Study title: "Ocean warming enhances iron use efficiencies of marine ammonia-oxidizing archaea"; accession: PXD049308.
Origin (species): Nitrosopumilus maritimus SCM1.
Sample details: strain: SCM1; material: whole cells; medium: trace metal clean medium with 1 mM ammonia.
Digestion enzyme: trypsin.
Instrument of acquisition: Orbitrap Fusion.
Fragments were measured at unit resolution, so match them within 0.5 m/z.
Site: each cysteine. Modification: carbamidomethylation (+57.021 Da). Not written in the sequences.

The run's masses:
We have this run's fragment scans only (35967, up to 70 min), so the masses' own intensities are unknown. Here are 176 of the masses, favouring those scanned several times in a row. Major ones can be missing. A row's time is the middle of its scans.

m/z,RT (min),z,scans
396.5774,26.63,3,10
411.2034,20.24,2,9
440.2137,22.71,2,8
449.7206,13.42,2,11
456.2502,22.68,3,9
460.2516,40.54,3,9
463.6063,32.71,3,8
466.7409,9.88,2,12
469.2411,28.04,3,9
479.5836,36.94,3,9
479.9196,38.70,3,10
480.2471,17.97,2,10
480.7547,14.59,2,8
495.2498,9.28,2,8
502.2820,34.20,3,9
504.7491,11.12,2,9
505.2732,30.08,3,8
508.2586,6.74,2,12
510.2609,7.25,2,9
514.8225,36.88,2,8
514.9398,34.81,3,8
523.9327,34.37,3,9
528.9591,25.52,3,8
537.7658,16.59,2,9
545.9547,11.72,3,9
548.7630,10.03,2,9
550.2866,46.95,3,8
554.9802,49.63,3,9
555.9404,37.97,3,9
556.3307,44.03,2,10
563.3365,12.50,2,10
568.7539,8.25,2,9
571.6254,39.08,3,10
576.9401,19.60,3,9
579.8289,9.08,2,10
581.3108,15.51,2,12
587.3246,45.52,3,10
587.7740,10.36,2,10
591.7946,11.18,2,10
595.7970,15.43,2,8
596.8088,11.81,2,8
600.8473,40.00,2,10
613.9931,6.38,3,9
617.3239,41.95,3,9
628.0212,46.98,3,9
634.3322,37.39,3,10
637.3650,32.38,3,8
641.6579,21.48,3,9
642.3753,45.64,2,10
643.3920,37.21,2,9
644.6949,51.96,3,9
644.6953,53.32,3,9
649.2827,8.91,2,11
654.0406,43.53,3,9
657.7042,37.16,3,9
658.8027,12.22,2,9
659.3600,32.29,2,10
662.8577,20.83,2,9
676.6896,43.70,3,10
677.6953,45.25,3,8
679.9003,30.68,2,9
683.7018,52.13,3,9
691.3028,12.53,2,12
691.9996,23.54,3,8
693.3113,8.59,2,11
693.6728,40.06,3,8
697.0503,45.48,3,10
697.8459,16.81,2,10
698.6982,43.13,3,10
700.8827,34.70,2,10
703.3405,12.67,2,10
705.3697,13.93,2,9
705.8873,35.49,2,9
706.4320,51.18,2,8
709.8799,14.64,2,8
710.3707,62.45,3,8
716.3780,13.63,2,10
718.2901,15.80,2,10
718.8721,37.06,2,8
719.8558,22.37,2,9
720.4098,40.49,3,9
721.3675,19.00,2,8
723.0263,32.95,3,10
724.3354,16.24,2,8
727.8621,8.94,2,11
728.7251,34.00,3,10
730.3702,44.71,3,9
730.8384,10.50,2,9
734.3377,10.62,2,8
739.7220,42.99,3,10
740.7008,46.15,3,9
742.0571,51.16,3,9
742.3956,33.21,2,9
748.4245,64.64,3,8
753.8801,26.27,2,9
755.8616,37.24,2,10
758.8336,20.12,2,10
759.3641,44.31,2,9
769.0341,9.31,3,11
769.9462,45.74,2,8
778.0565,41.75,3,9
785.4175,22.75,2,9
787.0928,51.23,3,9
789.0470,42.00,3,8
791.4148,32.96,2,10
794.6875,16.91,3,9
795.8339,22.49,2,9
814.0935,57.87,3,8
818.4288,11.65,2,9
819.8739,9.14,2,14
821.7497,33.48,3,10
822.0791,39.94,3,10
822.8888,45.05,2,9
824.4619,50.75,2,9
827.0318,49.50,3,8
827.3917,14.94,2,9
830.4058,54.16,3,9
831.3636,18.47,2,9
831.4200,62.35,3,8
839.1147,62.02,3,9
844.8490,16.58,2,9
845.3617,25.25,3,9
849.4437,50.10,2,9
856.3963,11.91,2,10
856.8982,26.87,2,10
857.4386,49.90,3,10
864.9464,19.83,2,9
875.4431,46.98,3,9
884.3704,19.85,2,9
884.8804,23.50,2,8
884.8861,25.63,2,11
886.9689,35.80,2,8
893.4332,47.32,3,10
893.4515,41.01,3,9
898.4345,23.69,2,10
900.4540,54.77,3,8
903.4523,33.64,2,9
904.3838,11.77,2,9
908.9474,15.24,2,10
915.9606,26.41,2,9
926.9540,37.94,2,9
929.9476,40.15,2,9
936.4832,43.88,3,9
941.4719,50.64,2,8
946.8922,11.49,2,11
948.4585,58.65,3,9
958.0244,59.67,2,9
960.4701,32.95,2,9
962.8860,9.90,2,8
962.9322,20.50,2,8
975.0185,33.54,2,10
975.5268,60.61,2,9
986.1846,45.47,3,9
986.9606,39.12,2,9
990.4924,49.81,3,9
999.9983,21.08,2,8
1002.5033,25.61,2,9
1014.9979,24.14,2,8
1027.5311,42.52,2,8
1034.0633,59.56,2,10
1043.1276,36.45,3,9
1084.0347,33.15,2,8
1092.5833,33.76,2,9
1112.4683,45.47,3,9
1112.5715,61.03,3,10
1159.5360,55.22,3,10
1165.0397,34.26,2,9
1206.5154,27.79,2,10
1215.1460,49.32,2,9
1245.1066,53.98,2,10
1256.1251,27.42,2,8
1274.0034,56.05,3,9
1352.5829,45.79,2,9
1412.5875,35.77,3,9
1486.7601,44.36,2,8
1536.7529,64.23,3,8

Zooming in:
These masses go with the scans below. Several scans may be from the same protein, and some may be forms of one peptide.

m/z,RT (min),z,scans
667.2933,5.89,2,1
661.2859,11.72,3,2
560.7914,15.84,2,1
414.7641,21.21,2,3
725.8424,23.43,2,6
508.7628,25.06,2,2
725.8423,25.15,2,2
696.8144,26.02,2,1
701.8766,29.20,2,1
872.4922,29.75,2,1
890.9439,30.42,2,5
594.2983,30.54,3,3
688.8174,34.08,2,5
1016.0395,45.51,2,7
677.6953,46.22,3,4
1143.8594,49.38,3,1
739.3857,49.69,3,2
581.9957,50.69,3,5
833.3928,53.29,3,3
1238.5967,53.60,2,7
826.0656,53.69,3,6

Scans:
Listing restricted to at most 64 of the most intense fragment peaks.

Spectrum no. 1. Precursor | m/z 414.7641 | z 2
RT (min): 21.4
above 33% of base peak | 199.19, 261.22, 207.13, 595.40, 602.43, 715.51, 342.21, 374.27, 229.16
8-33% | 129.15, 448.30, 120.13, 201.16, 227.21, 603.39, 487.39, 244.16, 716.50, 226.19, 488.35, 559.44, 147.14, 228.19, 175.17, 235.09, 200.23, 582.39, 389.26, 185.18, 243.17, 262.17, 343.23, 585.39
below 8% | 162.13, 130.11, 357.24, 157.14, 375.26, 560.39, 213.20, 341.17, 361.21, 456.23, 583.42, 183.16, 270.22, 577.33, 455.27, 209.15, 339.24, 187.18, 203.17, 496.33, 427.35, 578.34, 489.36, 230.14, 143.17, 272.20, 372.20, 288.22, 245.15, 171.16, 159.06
Likeliest peptide: ILDIINK [0.99]
Fragment matches: y1-H2O at 129.15; y1 at 147.14; a2 at 199.19; b2-H2O at 209.15; b2 at 227.21; y2-H2O at 243.17; y2-NH3 or y4²⁺ at 244.16; y2 at 261.22; b3 at 342.21; y3-NH3 at 357.24; y3 at 374.27; y3 13C at 375.26; a4 at 427.35; b4 at 455.27; y4 at 487.39; y5-NH3 at 585.39; y5 at 602.43; y5 13C at 603.39; y6 at 715.51; y6 13C at 716.50

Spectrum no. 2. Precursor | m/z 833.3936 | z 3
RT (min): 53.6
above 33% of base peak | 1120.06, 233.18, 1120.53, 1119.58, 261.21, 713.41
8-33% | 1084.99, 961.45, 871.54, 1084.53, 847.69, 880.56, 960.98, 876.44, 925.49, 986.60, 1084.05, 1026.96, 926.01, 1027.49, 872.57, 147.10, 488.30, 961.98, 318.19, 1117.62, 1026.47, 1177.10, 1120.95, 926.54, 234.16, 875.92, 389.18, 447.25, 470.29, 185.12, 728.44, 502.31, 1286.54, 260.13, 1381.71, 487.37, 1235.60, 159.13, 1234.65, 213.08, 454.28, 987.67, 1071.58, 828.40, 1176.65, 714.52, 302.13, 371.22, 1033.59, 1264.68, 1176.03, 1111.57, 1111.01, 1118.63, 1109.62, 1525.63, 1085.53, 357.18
Likeliest peptide: FLADMAVVDSYFMDGTPEQVIK with a sodium ion in place of a proton (+21.982 Da); the site is not settled [0.90]
Fragment matches: y1 at 147.10; a2 at 233.18; y2 at 260.13; b2 at 261.21; b4 at 447.25; y4 at 487.37; y6 at 713.41; y8 at 871.54; y8 13C at 872.57; y15²⁺ at 875.92; y16²⁺ at 925.49; y17²⁺ at 961.45; y9 at 986.60; y9 13C at 987.67; y18²⁺ at 1026.96; b10 at 1071.58; y19²⁺ at 1084.05; y10 at 1117.62; y10 13C at 1118.63; y20²⁺ at 1119.58; y21²⁺ at 1176.03; b11 at 1234.65; y11 at 1264.68; b12 at 1381.71

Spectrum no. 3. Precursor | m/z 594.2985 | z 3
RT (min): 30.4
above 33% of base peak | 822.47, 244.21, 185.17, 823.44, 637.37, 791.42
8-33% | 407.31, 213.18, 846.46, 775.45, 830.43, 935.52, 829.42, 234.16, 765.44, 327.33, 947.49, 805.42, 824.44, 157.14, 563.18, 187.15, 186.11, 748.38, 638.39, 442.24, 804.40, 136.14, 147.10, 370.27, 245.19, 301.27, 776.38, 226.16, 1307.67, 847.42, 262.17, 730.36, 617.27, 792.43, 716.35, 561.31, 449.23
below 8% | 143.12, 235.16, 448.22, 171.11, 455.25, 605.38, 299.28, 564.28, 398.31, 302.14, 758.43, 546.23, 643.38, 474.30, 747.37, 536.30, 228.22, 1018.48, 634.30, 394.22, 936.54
Likeliest peptide: VINFGEDALGQTEYPK [0.99]
Fragment matches: immonium Y at 136.14; y1 at 147.10; a2 at 185.17; b2 at 213.18; y2-H2O at 226.16; y2 at 244.21; a3 at 299.28; b3 at 327.33; y3 at 407.31; b4 at 474.30; y4 at 536.30; y10²⁺ at 561.31; y5 at 637.37; y5 13C at 638.39; b6-NH3 at 643.38; y6-NH3 at 748.38; b7-NH3 at 758.43; y6 at 765.44; b7 at 775.45; b7 13C at 776.38; y7-H2O at 804.40; y7-NH3 at 805.42; y7 at 822.47; y7 13C at 823.44; b8-NH3 at 829.42; b8 at 846.46; b8 13C at 847.42; y8 at 935.52; y8 13C at 936.54; y12 at 1307.67

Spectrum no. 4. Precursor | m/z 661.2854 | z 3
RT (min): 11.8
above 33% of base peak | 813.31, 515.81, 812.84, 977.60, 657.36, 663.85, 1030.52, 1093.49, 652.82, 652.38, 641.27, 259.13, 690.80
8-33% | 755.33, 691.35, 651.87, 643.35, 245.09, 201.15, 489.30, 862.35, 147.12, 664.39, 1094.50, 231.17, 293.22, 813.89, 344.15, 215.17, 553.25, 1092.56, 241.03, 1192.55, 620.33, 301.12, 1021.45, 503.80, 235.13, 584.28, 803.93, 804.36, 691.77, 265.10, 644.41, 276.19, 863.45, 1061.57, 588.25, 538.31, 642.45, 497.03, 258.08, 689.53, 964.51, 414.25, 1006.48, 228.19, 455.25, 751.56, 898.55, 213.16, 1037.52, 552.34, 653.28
Likeliest peptide: EEVDEVDEQNKEMMEK [0.99]
Fragment matches: y1 at 147.12; a2 at 231.17; b2-H2O at 241.03; y2-H2O at 258.08; b2 at 259.13; y2 at 276.19; y4 at 538.31; y10²⁺ at 641.27; y11²⁺ at 690.80; y12²⁺ at 755.33; y13²⁺ at 813.31; y14²⁺ at 862.35; y8 at 1037.52

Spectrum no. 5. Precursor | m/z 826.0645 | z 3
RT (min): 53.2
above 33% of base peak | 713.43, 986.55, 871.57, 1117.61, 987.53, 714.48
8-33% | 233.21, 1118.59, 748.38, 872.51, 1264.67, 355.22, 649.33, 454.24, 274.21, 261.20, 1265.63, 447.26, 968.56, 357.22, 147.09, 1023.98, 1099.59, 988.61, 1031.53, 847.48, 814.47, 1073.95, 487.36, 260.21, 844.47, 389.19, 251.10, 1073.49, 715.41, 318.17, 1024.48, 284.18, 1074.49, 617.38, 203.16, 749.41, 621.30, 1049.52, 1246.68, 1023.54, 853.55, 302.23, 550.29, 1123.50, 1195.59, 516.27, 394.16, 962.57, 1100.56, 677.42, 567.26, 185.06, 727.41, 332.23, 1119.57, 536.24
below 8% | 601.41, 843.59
Compared with scan 2, this peptide measures about 21.99 Da lighter. Recurring here: scan 2's y1, y2, y4, y6, y8, y9, y10 and y11. Shifted by that mass, divided by the ion's charge: that scan's b10 to 1049.52, y19²⁺ to 1073.49.
Likeliest peptide: FLADMAVVDSYFMDGTPEQVIK [0.99]
Fragment matches: y1 at 147.09; a2 at 233.21; y2 at 260.21; b2 at 261.20; b3 at 332.23; y6²⁺ at 357.22; b4 at 447.26; y4 at 487.36; a6 at 621.30; b6 at 649.33; y6 at 713.43; b7 at 748.38; b7 13C at 749.41; y7 at 814.47; b8 at 847.48; y8-H2O at 853.55; y8 at 871.57; y8 13C at 872.51; b9 at 962.57; y9-H2O at 968.56; y9 at 986.55; y9 13C at 987.53; b10-H2O at 1031.53; b10 at 1049.52; y19²⁺ at 1073.49; y10-H2O or y20-H2O²⁺ at 1099.59; y10 at 1117.61; y10 13C at 1118.59; y11-H2O at 1246.68; y11 at 1264.67; y11 13C at 1265.63

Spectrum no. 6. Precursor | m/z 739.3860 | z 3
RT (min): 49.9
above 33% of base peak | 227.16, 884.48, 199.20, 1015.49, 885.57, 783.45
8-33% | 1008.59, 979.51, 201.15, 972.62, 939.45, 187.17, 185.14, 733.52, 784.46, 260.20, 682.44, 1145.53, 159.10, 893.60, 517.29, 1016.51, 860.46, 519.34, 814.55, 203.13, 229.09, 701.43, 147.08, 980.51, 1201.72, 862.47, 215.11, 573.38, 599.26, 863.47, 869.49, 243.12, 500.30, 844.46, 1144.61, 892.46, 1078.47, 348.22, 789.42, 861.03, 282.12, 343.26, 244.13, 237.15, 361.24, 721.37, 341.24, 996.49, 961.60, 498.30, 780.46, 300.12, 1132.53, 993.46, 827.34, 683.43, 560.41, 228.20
Likeliest peptide: ILIPTTFGTGAEMTTYCVLK [0.99]
Fragment matches: y1 at 147.08; a2 at 199.20; b2 at 227.16; y2 at 260.20; y3-H2O at 341.24; y4 at 519.34; y5 at 682.44; y5 13C at 683.43; precursor-H2O³⁺ at 733.52; y6 at 783.45; y14²⁺ at 789.42; y7 at 884.48; y7 13C at 885.57; y8 at 1015.49; y8 13C at 1016.51; y9 at 1144.61; b12 at 1201.72

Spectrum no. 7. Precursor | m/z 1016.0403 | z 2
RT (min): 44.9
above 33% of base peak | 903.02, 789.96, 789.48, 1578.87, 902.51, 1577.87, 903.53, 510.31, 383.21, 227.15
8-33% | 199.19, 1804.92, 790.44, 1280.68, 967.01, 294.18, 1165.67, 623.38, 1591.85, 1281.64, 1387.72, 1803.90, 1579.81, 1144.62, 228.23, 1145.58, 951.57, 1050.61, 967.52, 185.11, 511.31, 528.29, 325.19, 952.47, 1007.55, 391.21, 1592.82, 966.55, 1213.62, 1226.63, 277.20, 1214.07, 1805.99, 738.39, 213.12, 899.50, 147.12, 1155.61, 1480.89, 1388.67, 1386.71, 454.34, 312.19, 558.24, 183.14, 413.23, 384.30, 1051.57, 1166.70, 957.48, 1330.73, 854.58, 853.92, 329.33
Likeliest peptide: VKPEPSIDDVNTLISEFK [0.99]
Fragment matches: y1 at 147.12; b2 at 228.23; y2-NH3 at 277.20; y2 at 294.18; b3 at 325.19; b4 at 454.34; y4 at 510.31; y4 13C at 511.31; y5 at 623.38; y14²⁺ at 789.48; y15²⁺ at 853.92; y16²⁺ at 902.51; y8 at 951.57; y17²⁺ at 966.55; y9 at 1050.61; y9 13C at 1051.57; y10 at 1165.67; y10 13C at 1166.70; y11 at 1280.68; y11 13C at 1281.64; y13 at 1480.89; y14 at 1577.87; b15-NH3 at 1591.85; b15-NH3 13C at 1592.82; y16 at 1803.90

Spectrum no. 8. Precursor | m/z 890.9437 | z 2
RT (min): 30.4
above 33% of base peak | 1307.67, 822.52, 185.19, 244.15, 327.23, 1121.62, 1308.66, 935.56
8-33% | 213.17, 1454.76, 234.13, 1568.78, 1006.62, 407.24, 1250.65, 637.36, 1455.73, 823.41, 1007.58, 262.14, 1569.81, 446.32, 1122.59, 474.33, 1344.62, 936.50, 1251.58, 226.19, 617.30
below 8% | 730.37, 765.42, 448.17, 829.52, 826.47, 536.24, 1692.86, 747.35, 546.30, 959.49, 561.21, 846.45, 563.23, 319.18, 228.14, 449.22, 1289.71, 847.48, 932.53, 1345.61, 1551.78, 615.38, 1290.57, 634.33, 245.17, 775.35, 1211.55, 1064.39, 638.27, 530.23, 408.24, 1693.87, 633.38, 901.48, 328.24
The same neutral mass as scan 3, at another charge and at about the same time. Shared peaks include scan 3's y2, y3, y4, y5, y6, y7, y8 and y12.
Likeliest peptide: VINFGEDALGQTEYPK [0.99]
Fragment matches: a2 at 185.19; b2 at 213.17; y2-H2O at 226.19; y2 at 244.15; b3 at 327.23; y3 at 407.24; y3 13C at 408.24; a4 at 446.32; b4 at 474.33; y4 at 536.24; y5 at 637.36; y5 13C at 638.27; y6 at 765.42; b7 at 775.35; y7 at 822.52; y7 13C at 823.41; b8-NH3 at 829.52; b8 at 846.45; y8 at 935.56; y8 13C at 936.50; b9 at 959.49; y9 at 1006.62; y9 13C at 1007.58; y10 at 1121.62; y10 13C at 1122.59; y11 at 1250.65; y11 13C at 1251.58; y12-H2O at 1289.71; y12 at 1307.67; y12 13C at 1308.66; y13 at 1454.76; y13 13C at 1455.73; y14-NH3 at 1551.78; y14 at 1568.78; y14 13C at 1569.81

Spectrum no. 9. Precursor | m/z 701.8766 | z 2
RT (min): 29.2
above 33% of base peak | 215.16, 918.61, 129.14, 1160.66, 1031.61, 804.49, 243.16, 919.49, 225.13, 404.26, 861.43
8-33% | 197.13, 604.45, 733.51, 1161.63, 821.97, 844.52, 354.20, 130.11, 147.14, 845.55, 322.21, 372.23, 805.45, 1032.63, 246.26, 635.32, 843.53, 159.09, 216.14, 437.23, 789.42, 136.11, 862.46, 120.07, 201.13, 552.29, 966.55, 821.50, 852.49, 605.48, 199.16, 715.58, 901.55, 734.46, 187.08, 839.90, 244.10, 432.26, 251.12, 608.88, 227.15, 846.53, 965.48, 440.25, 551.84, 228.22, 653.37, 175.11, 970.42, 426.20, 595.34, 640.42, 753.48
Likeliest peptide: EIELNAESISGIK [0.99]
Fragment matches: y1-H2O at 129.14; y1 at 147.14; a2 at 215.16; b2-H2O at 225.13; b2 at 243.16; b3-H2O at 354.20; b3 at 372.23; y4 at 404.26; y6 at 604.45; y6 13C at 605.48; b6-NH3 at 653.37; y7 at 733.51; y7 13C at 734.46; y8 at 804.49; y8 13C at 805.45; y9 at 918.61; y9 13C at 919.49; y10 at 1031.61; y10 13C at 1032.63; y11 at 1160.66; y11 13C at 1161.63

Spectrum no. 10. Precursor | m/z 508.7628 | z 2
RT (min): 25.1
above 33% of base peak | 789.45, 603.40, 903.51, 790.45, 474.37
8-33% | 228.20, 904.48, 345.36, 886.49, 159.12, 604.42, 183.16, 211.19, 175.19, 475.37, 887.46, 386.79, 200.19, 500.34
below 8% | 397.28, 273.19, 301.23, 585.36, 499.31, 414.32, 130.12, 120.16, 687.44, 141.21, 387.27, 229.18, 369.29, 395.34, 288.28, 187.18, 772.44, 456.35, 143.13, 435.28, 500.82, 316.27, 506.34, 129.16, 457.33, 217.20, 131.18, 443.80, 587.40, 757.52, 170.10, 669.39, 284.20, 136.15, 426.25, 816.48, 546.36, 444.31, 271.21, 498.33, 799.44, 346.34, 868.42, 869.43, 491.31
Likeliest peptide: INWEEGLR [0.99]
Fragment matches: immonium W at 159.12; y1 at 175.19; a2 at 200.19; b2-NH3 at 211.19; b2 at 228.20; y2-NH3 at 271.21; y2 at 288.28; y3 at 345.36; b3-NH3 at 397.28; b3 at 414.32; y4-H2O at 456.35; y4 at 474.37; y4 13C at 475.37; y5-H2O at 585.36; y5 at 603.40; y5 13C at 604.42; y6-NH3 at 772.44; y6 at 789.45; y6 13C at 790.45; y7-NH3 at 886.49; y7-NH3 13C at 887.46; y7 at 903.51; y7 13C at 904.48

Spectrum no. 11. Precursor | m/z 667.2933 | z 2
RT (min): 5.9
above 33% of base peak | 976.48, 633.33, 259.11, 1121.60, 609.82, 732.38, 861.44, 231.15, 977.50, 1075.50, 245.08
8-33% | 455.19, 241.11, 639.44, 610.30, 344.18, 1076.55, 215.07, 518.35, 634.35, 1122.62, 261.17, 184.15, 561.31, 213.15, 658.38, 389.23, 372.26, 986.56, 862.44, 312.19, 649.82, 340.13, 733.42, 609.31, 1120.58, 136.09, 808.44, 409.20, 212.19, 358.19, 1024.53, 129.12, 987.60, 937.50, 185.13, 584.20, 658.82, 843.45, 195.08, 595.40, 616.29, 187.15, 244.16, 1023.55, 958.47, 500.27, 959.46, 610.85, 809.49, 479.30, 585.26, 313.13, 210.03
Likeliest peptide: EEVDEVDEQNK [0.99]
Fragment matches: y1-H2O at 129.12; a2 at 231.15; b2-H2O at 241.11; y2-NH3 at 244.16; b2 at 259.11; y2 at 261.17; b3-H2O at 340.13; b3 at 358.19; y3-NH3 at 372.26; y3 at 389.23; b4-H2O at 455.19; y4-H2O at 500.27; y4 at 518.35; b5-H2O at 584.20; y5-NH3 at 616.29; y5 at 633.33; y5 13C at 634.35; precursor-H2O²⁺ at 658.38; y6 at 732.38; y6 13C at 733.42; y7-H2O at 843.45; y7 at 861.44; y7 13C at 862.44; y8-H2O at 958.47; y8 at 976.48; y8 13C at 977.50; y9 at 1075.50; y9 13C at 1076.55

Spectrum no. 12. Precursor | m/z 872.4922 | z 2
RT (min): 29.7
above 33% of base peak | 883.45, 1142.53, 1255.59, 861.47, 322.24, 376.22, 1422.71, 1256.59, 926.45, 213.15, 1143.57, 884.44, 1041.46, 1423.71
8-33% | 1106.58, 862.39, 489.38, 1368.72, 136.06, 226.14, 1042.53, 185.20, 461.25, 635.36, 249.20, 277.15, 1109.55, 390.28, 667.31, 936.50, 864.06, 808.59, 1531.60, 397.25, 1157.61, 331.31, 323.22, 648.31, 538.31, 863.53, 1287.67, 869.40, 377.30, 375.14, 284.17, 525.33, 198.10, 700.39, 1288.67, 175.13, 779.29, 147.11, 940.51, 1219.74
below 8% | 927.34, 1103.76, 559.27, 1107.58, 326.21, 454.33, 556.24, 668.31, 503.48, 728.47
Likeliest peptide: KPSVLIGLGGGSSMDVVK [0.90]
Fragment matches: y1 at 147.11; a2 at 198.10; b2 at 226.14; b5 at 525.33; a7 or y14²⁺ at 667.31; b15²⁺ at 700.39; b8 at 808.59; y10 at 936.50; y12 at 1106.58; y12 13C at 1107.58; y13 at 1219.74

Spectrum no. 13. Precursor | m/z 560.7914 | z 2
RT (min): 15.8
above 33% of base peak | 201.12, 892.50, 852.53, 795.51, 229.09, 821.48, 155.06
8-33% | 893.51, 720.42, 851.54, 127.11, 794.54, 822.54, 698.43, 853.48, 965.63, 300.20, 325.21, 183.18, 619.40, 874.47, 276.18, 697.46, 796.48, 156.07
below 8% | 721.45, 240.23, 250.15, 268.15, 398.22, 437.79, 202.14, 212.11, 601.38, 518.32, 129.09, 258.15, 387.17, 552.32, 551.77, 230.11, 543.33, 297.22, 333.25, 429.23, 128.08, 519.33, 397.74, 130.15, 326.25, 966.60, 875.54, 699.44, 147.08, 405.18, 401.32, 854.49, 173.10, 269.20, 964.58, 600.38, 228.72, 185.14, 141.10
Likeliest peptide: DLATTTLEEK [0.99]
Fragment matches: y1-H2O at 129.09; y1 at 147.08; a2 at 201.12; b2 at 229.09; y2-H2O at 258.15; y2 at 276.18; b3 at 300.20; y3-H2O at 387.17; b4 at 401.32; y3 at 405.18; y4 at 518.32; y5-H2O at 601.38; y5 at 619.40; b7-H2O at 698.43; b7-H2O 13C at 699.44; y6 at 720.42; y6 13C at 721.45; y7 at 821.48; y7 13C at 822.54; y8-H2O at 874.47; y8 at 892.50; y8 13C at 893.51

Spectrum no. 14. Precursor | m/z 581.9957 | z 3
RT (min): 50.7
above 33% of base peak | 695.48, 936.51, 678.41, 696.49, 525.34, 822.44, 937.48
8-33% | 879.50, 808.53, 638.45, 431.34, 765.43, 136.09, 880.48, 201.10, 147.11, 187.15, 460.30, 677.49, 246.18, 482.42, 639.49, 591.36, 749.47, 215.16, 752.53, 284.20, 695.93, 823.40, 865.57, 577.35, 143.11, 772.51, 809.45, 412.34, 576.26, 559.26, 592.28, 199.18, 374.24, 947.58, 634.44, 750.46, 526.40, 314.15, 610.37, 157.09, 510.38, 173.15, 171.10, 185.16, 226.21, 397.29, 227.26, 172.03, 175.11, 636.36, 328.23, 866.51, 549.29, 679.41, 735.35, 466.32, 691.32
The same neutral mass as scan 12, in a different charge state, but 21 min later. Recurring here: that scan's b2, y1 and y10.
Likeliest peptide: KPSVLIGLGGGSSMDVVK [0.99]
Fragment matches: y1 at 147.11; b3²⁺ at 157.09; y3²⁺ at 173.15; b2 at 226.21; y2 at 246.18; y3-NH3 at 328.23; b4 at 412.34; y4 at 460.30; b5 or y11²⁺ at 525.34; precursor-H2O³⁺ at 576.26; b13²⁺ at 577.35; y5 at 591.36; y13²⁺ at 610.37; b6 at 638.45; b7-H2O at 677.49; y6 at 678.41; y6 13C at 679.41; b7 at 695.48; y7 at 765.43; b8 or y17²⁺ at 808.53; y8 at 822.44; y8 13C at 823.40; b9 at 865.57; b9 13C at 866.51; y9 at 879.50; y9 13C at 880.48; y10 at 936.51; y10 13C at 937.48

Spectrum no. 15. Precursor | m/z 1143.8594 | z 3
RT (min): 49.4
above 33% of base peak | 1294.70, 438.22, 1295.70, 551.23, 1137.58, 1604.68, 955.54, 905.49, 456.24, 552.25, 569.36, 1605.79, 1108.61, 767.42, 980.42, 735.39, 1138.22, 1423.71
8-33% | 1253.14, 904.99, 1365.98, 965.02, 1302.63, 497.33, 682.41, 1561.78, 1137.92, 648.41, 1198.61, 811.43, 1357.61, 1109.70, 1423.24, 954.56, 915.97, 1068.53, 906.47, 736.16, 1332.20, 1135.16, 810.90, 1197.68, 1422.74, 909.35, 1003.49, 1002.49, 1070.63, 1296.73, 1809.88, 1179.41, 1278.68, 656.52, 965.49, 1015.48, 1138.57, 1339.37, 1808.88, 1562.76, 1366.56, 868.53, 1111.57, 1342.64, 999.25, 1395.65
Likeliest peptide: DAGKDCGWSASADTEEELMTIVTEHVLAEHK [0.60]; none of these [0.40]
Fragment matches: b15-H2O²⁺ at 767.42; y14²⁺ at 810.90; b17²⁺ at 905.49; precursor-H2O³⁺ at 1138.22; b14 at 1422.74

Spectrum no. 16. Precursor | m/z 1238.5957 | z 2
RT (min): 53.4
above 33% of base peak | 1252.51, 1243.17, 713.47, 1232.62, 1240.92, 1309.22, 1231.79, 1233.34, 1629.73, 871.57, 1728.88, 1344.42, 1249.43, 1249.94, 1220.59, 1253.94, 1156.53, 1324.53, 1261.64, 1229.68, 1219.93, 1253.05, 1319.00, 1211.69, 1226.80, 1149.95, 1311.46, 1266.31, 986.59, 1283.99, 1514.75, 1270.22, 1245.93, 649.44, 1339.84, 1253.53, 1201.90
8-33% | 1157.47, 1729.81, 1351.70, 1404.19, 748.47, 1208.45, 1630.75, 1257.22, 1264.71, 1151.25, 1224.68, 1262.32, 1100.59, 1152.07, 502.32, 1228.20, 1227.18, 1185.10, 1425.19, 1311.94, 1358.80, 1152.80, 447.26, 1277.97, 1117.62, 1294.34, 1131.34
The same neutral mass as scan 5, in a different charge state and at about the same time. Shared peaks include that scan's b4, b6, b7, y6, y8, y9, y10 and y11.
Likeliest peptide: FLADMAVVDSYFMDGTPEQVIK [0.90]
Fragment matches: b4 at 447.26; b6 at 649.44; y6 at 713.47; b7 at 748.47; y8 at 871.57; y9 at 986.59; y10-NH3 at 1100.59; y10 at 1117.62; precursor-H2O²⁺ at 1229.68; y11 at 1264.71; y13 at 1514.75; y14 at 1629.73; y14 13C at 1630.75; y15 at 1728.88; y15 13C at 1729.81

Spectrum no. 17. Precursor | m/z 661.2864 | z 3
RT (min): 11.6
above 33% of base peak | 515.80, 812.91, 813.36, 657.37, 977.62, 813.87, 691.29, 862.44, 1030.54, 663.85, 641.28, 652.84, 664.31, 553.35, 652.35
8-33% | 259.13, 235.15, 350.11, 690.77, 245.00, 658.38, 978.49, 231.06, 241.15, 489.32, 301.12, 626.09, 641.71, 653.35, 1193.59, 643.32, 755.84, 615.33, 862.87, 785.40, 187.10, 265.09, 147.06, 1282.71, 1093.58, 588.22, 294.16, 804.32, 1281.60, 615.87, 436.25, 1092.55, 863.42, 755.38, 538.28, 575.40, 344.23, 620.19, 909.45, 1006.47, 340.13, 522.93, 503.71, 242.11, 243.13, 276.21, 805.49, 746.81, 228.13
Same precursor as scan 4 and at about the same time. Shared peaks include scan 4's y1, y2, y4, y10²⁺, y11²⁺, y12²⁺, y13²⁺ and y14²⁺.
Likeliest peptide: EEVDEVDEQNKEMMEK [0.99]
Fragment matches: y1 at 147.06; a2 at 231.06; b2-H2O at 241.15; b2 at 259.13; y2 at 276.21; b3-H2O at 340.13; y4 at 538.28; y10²⁺ at 641.28; y11²⁺ at 691.29; y12²⁺ at 755.38; y13²⁺ at 812.91; y14²⁺ at 862.44; y7 at 909.45; y10 at 1281.60

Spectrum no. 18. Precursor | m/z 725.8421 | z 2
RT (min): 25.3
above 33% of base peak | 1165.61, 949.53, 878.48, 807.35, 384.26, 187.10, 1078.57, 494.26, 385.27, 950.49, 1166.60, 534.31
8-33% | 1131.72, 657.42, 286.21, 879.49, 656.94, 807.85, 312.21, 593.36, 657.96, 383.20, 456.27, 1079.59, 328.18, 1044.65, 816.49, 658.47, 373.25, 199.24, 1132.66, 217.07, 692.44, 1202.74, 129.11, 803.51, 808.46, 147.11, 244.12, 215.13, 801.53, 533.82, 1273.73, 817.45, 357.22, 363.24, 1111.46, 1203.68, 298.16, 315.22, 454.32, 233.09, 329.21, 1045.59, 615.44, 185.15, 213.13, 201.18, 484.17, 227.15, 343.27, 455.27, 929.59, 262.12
Likeliest peptide: ADVSEAADVVMTDK [0.99]
Fragment matches: y1-H2O at 129.11; y1 at 147.11; b2 at 187.10; y2 at 262.12; b3 at 286.21; y3 at 363.24; b4 at 373.25; b5-H2O at 484.17; y4 at 494.26; y5 at 593.36; y6 at 692.44; y7 at 807.35; y8 at 878.48; y8 13C at 879.49; y9 at 949.53; y9 13C at 950.49; y10 at 1078.57; y10 13C at 1079.59; y11 at 1165.61; y11 13C at 1166.60

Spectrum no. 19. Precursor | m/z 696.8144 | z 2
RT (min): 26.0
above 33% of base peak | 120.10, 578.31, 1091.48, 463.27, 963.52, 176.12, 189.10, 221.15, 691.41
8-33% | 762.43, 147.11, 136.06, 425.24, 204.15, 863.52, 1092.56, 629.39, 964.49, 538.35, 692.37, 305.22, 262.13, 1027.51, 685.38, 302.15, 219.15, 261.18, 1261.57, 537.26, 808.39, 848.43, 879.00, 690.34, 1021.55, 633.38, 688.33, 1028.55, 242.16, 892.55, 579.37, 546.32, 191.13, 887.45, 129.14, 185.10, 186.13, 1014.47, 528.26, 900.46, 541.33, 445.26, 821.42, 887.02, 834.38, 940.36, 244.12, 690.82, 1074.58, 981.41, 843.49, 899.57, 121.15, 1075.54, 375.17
Likeliest peptide: MGIQDYM(ox)LYDK [0.99]
Fragment matches: y1-H2O at 129.14; immonium Y at 136.06; y1 at 147.11; b2 at 189.10; y2-H2O at 244.12; y2 at 262.13; b3 at 302.15; y3 at 425.24; b5-NH3 at 528.26; y4 at 538.35; y8²⁺ at 546.32; y5 at 685.38; b6-H2O at 690.34; y6 at 848.43; y7 at 963.52; y7 13C at 964.49; y8 at 1091.48; y8 13C at 1092.56; y10 at 1261.57

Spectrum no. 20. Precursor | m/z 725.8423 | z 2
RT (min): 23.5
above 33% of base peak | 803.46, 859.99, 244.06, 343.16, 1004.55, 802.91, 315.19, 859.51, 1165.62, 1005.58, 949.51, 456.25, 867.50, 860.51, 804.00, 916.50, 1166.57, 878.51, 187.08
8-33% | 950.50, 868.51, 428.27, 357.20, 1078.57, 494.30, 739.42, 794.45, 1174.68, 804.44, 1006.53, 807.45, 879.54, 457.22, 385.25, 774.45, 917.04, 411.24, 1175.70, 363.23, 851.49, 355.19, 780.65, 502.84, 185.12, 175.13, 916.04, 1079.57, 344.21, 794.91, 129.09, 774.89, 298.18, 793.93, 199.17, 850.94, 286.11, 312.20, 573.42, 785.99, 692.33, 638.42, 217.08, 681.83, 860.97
The same precursor as scan 18, but 2 min earlier. Recurring here: that scan's y3, y4, y6, y7, y8, y9, y10 and y11.
Likeliest peptide: ADVSEAADVVMTDK [0.99]
Fragment matches: y1-H2O at 129.09; b2 at 187.08; b3 at 286.11; b4-H2O at 355.19; y3 at 363.23; y4 at 494.30; b6 at 573.42; y6 at 692.33; y7 at 807.45; y8 at 878.51; y8 13C at 879.54; y9 at 949.51; y9 13C at 950.50; y10 at 1078.57; y10 13C at 1079.57; y11 at 1165.62; y11 13C at 1166.57

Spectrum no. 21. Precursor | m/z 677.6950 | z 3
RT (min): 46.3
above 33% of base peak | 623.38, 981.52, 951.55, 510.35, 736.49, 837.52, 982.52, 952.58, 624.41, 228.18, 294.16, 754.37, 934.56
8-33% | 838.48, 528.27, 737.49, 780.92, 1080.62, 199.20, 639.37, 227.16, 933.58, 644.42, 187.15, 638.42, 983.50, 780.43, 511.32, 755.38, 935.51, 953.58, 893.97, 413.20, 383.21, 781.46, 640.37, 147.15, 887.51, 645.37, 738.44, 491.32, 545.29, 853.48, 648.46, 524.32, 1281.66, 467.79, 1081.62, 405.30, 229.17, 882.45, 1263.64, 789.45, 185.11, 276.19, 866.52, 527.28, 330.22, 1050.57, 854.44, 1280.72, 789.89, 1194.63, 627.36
Same neutral mass as scan 7, at another charge. Recurring here: scan 7's y1, y2, y4, y5, y8, y9, y11 and y14²⁺.
Likeliest peptide: VKPEPSIDDVNTLISEFK [0.99]
Fragment matches: y1 at 147.15; b2 at 228.18; y2-H2O or b5²⁺ at 276.19; y2 at 294.16; y3-H2O at 405.30; b9²⁺ at 491.32; y4 at 510.35; y4 13C at 511.32; y5 at 623.38; y5 13C at 624.41; b6 at 638.42; b12²⁺ at 648.46; y6 at 736.49; y6 13C at 737.49; y14²⁺ at 789.45; y7 at 837.52; y7 13C at 838.48; b8 at 866.52; y8-H2O at 933.58; y8 at 951.55; y8 13C at 952.58; b9 at 981.52; b9 13C at 982.52; y9 at 1050.57; b10 at 1080.62; b10 13C at 1081.62; b11 at 1194.63; y11-NH3 at 1263.64; y11 at 1280.72

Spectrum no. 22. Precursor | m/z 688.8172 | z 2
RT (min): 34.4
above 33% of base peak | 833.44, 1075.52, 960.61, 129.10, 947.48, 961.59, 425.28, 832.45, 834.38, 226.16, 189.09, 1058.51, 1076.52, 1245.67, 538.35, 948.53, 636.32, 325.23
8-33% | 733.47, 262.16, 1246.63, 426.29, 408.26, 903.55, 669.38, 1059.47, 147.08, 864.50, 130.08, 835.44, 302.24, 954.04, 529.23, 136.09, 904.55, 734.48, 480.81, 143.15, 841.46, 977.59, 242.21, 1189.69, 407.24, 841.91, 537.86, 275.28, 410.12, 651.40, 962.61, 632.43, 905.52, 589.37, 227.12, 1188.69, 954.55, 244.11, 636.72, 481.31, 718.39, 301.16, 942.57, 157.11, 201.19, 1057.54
Relative to scan 19, this peptide measures about 15.99 Da lighter. Recurring here: that scan's b2, b3, y1, y2, y3 and y4. Shifted by that mass: scan 19's y5 to 669.38, y6 to 832.45, y7 to 947.48, y8 to 1075.52, y10 to 1245.67.
Likeliest peptide: MGIQDYMLYDK [0.99]
Fragment matches: y1-H2O at 129.10; immonium Y at 136.09; y1 at 147.08; b2 at 189.09; y2-H2O at 244.11; y2 at 262.16; b3 at 302.24; y3-H2O at 407.24; y3-NH3 at 408.26; y3 at 425.28; y4 at 538.35; y5-H2O at 651.40; y5 at 669.38; y6 at 832.45; y7 at 947.48; y7 13C at 948.53; y8-H2O at 1057.54; y8 at 1075.52; y8 13C at 1076.52; y9 at 1188.69; y10 at 1245.67; y10 13C at 1246.63

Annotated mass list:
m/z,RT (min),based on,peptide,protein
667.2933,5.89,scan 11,EEVDEVDEQNK,Uncharacterized protein (A9A5W5)
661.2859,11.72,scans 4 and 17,EEVDEVDEQNKEMMEK,Uncharacterized protein (A9A5W5)
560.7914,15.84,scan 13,DLATTTLEEK,phosphoserine phosphatase (A9A3D3)
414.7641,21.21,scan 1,ILDIINK,phosphoserine phosphatase (A9A3D3)
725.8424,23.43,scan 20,ADVSEAADVVMTDK,Iron-containing alcohol dehydrogenase (A9A4M8)
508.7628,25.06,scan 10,INWEEGLR,phosphoserine phosphatase (A9A3D3)
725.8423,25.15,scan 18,ADVSEAADVVMTDK,Iron-containing alcohol dehydrogenase (A9A4M8)
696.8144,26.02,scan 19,MGIQDYM(ox)LYDK,Iron-containing alcohol dehydrogenase (A9A4M8)
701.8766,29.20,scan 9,EIELNAESISGIK,DUF1059 domain-containing protein (A9A303)
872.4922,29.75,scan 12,KPSVLIGLGGGSSMDVVK,Iron-containing alcohol dehydrogenase (A9A4M8)
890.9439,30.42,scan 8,VINFGEDALGQTEYPK,Iron-containing alcohol dehydrogenase (A9A4M8)
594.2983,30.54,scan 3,VINFGEDALGQTEYPK,Iron-containing alcohol dehydrogenase (A9A4M8)
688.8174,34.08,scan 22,MGIQDYMLYDK,Iron-containing alcohol dehydrogenase (A9A4M8)
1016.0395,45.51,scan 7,VKPEPSIDDVNTLISEFK,Iron-containing alcohol dehydrogenase (A9A4M8)
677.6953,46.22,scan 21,VKPEPSIDDVNTLISEFK,Iron-containing alcohol dehydrogenase (A9A4M8)
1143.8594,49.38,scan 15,DAGKDCGWSASADTEEELMTIVTEHVLAEHK (uncertain),"DUF1059 domain-containing protein (A9A303), if the peptide is right"
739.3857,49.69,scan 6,ILIPTTFGTGAEMTTYCVLK,Iron-containing alcohol dehydrogenase (A9A4M8)
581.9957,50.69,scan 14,KPSVLIGLGGGSSMDVVK,Iron-containing alcohol dehydrogenase (A9A4M8)
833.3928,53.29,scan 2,"FLADMAVVDSYFMDGTPEQVIK, carrying a sodium ion in place of a proton (+21.982 Da) at an undetermined site",Iron-containing alcohol dehydrogenase (A9A4M8)
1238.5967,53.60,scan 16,FLADMAVVDSYFMDGTPEQVIK,Iron-containing alcohol dehydrogenase (A9A4M8)
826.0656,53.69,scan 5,FLADMAVVDSYFMDGTPEQVIK,Iron-containing alcohol dehydrogenase (A9A4M8)

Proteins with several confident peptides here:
- Scans 1, 10 and 13: 3 peptides of phosphoserine phosphatase (Nmar_0666, A9A3D3). These scans cover residues 64-71, 206-215 and 220-226 of its 238 residues.
- Scans 2, 3, 5, 6, 7, 8, 12, 14, 16, 18, 19, 20, 21 and 22: 7 peptides of Iron-containing alcohol dehydrogenase (Nmar_1110, A9A4M8). These scans cover residues 9-24, 44-72, 75-92, 103-122, 135-156 and 274-287 of its 314 residues.
- Scans 4, 11 and 17: 2 peptides of Uncharacterized protein (Nmar_1224, A9A5W5). These scans cover residues 72-87 of its 98 residues.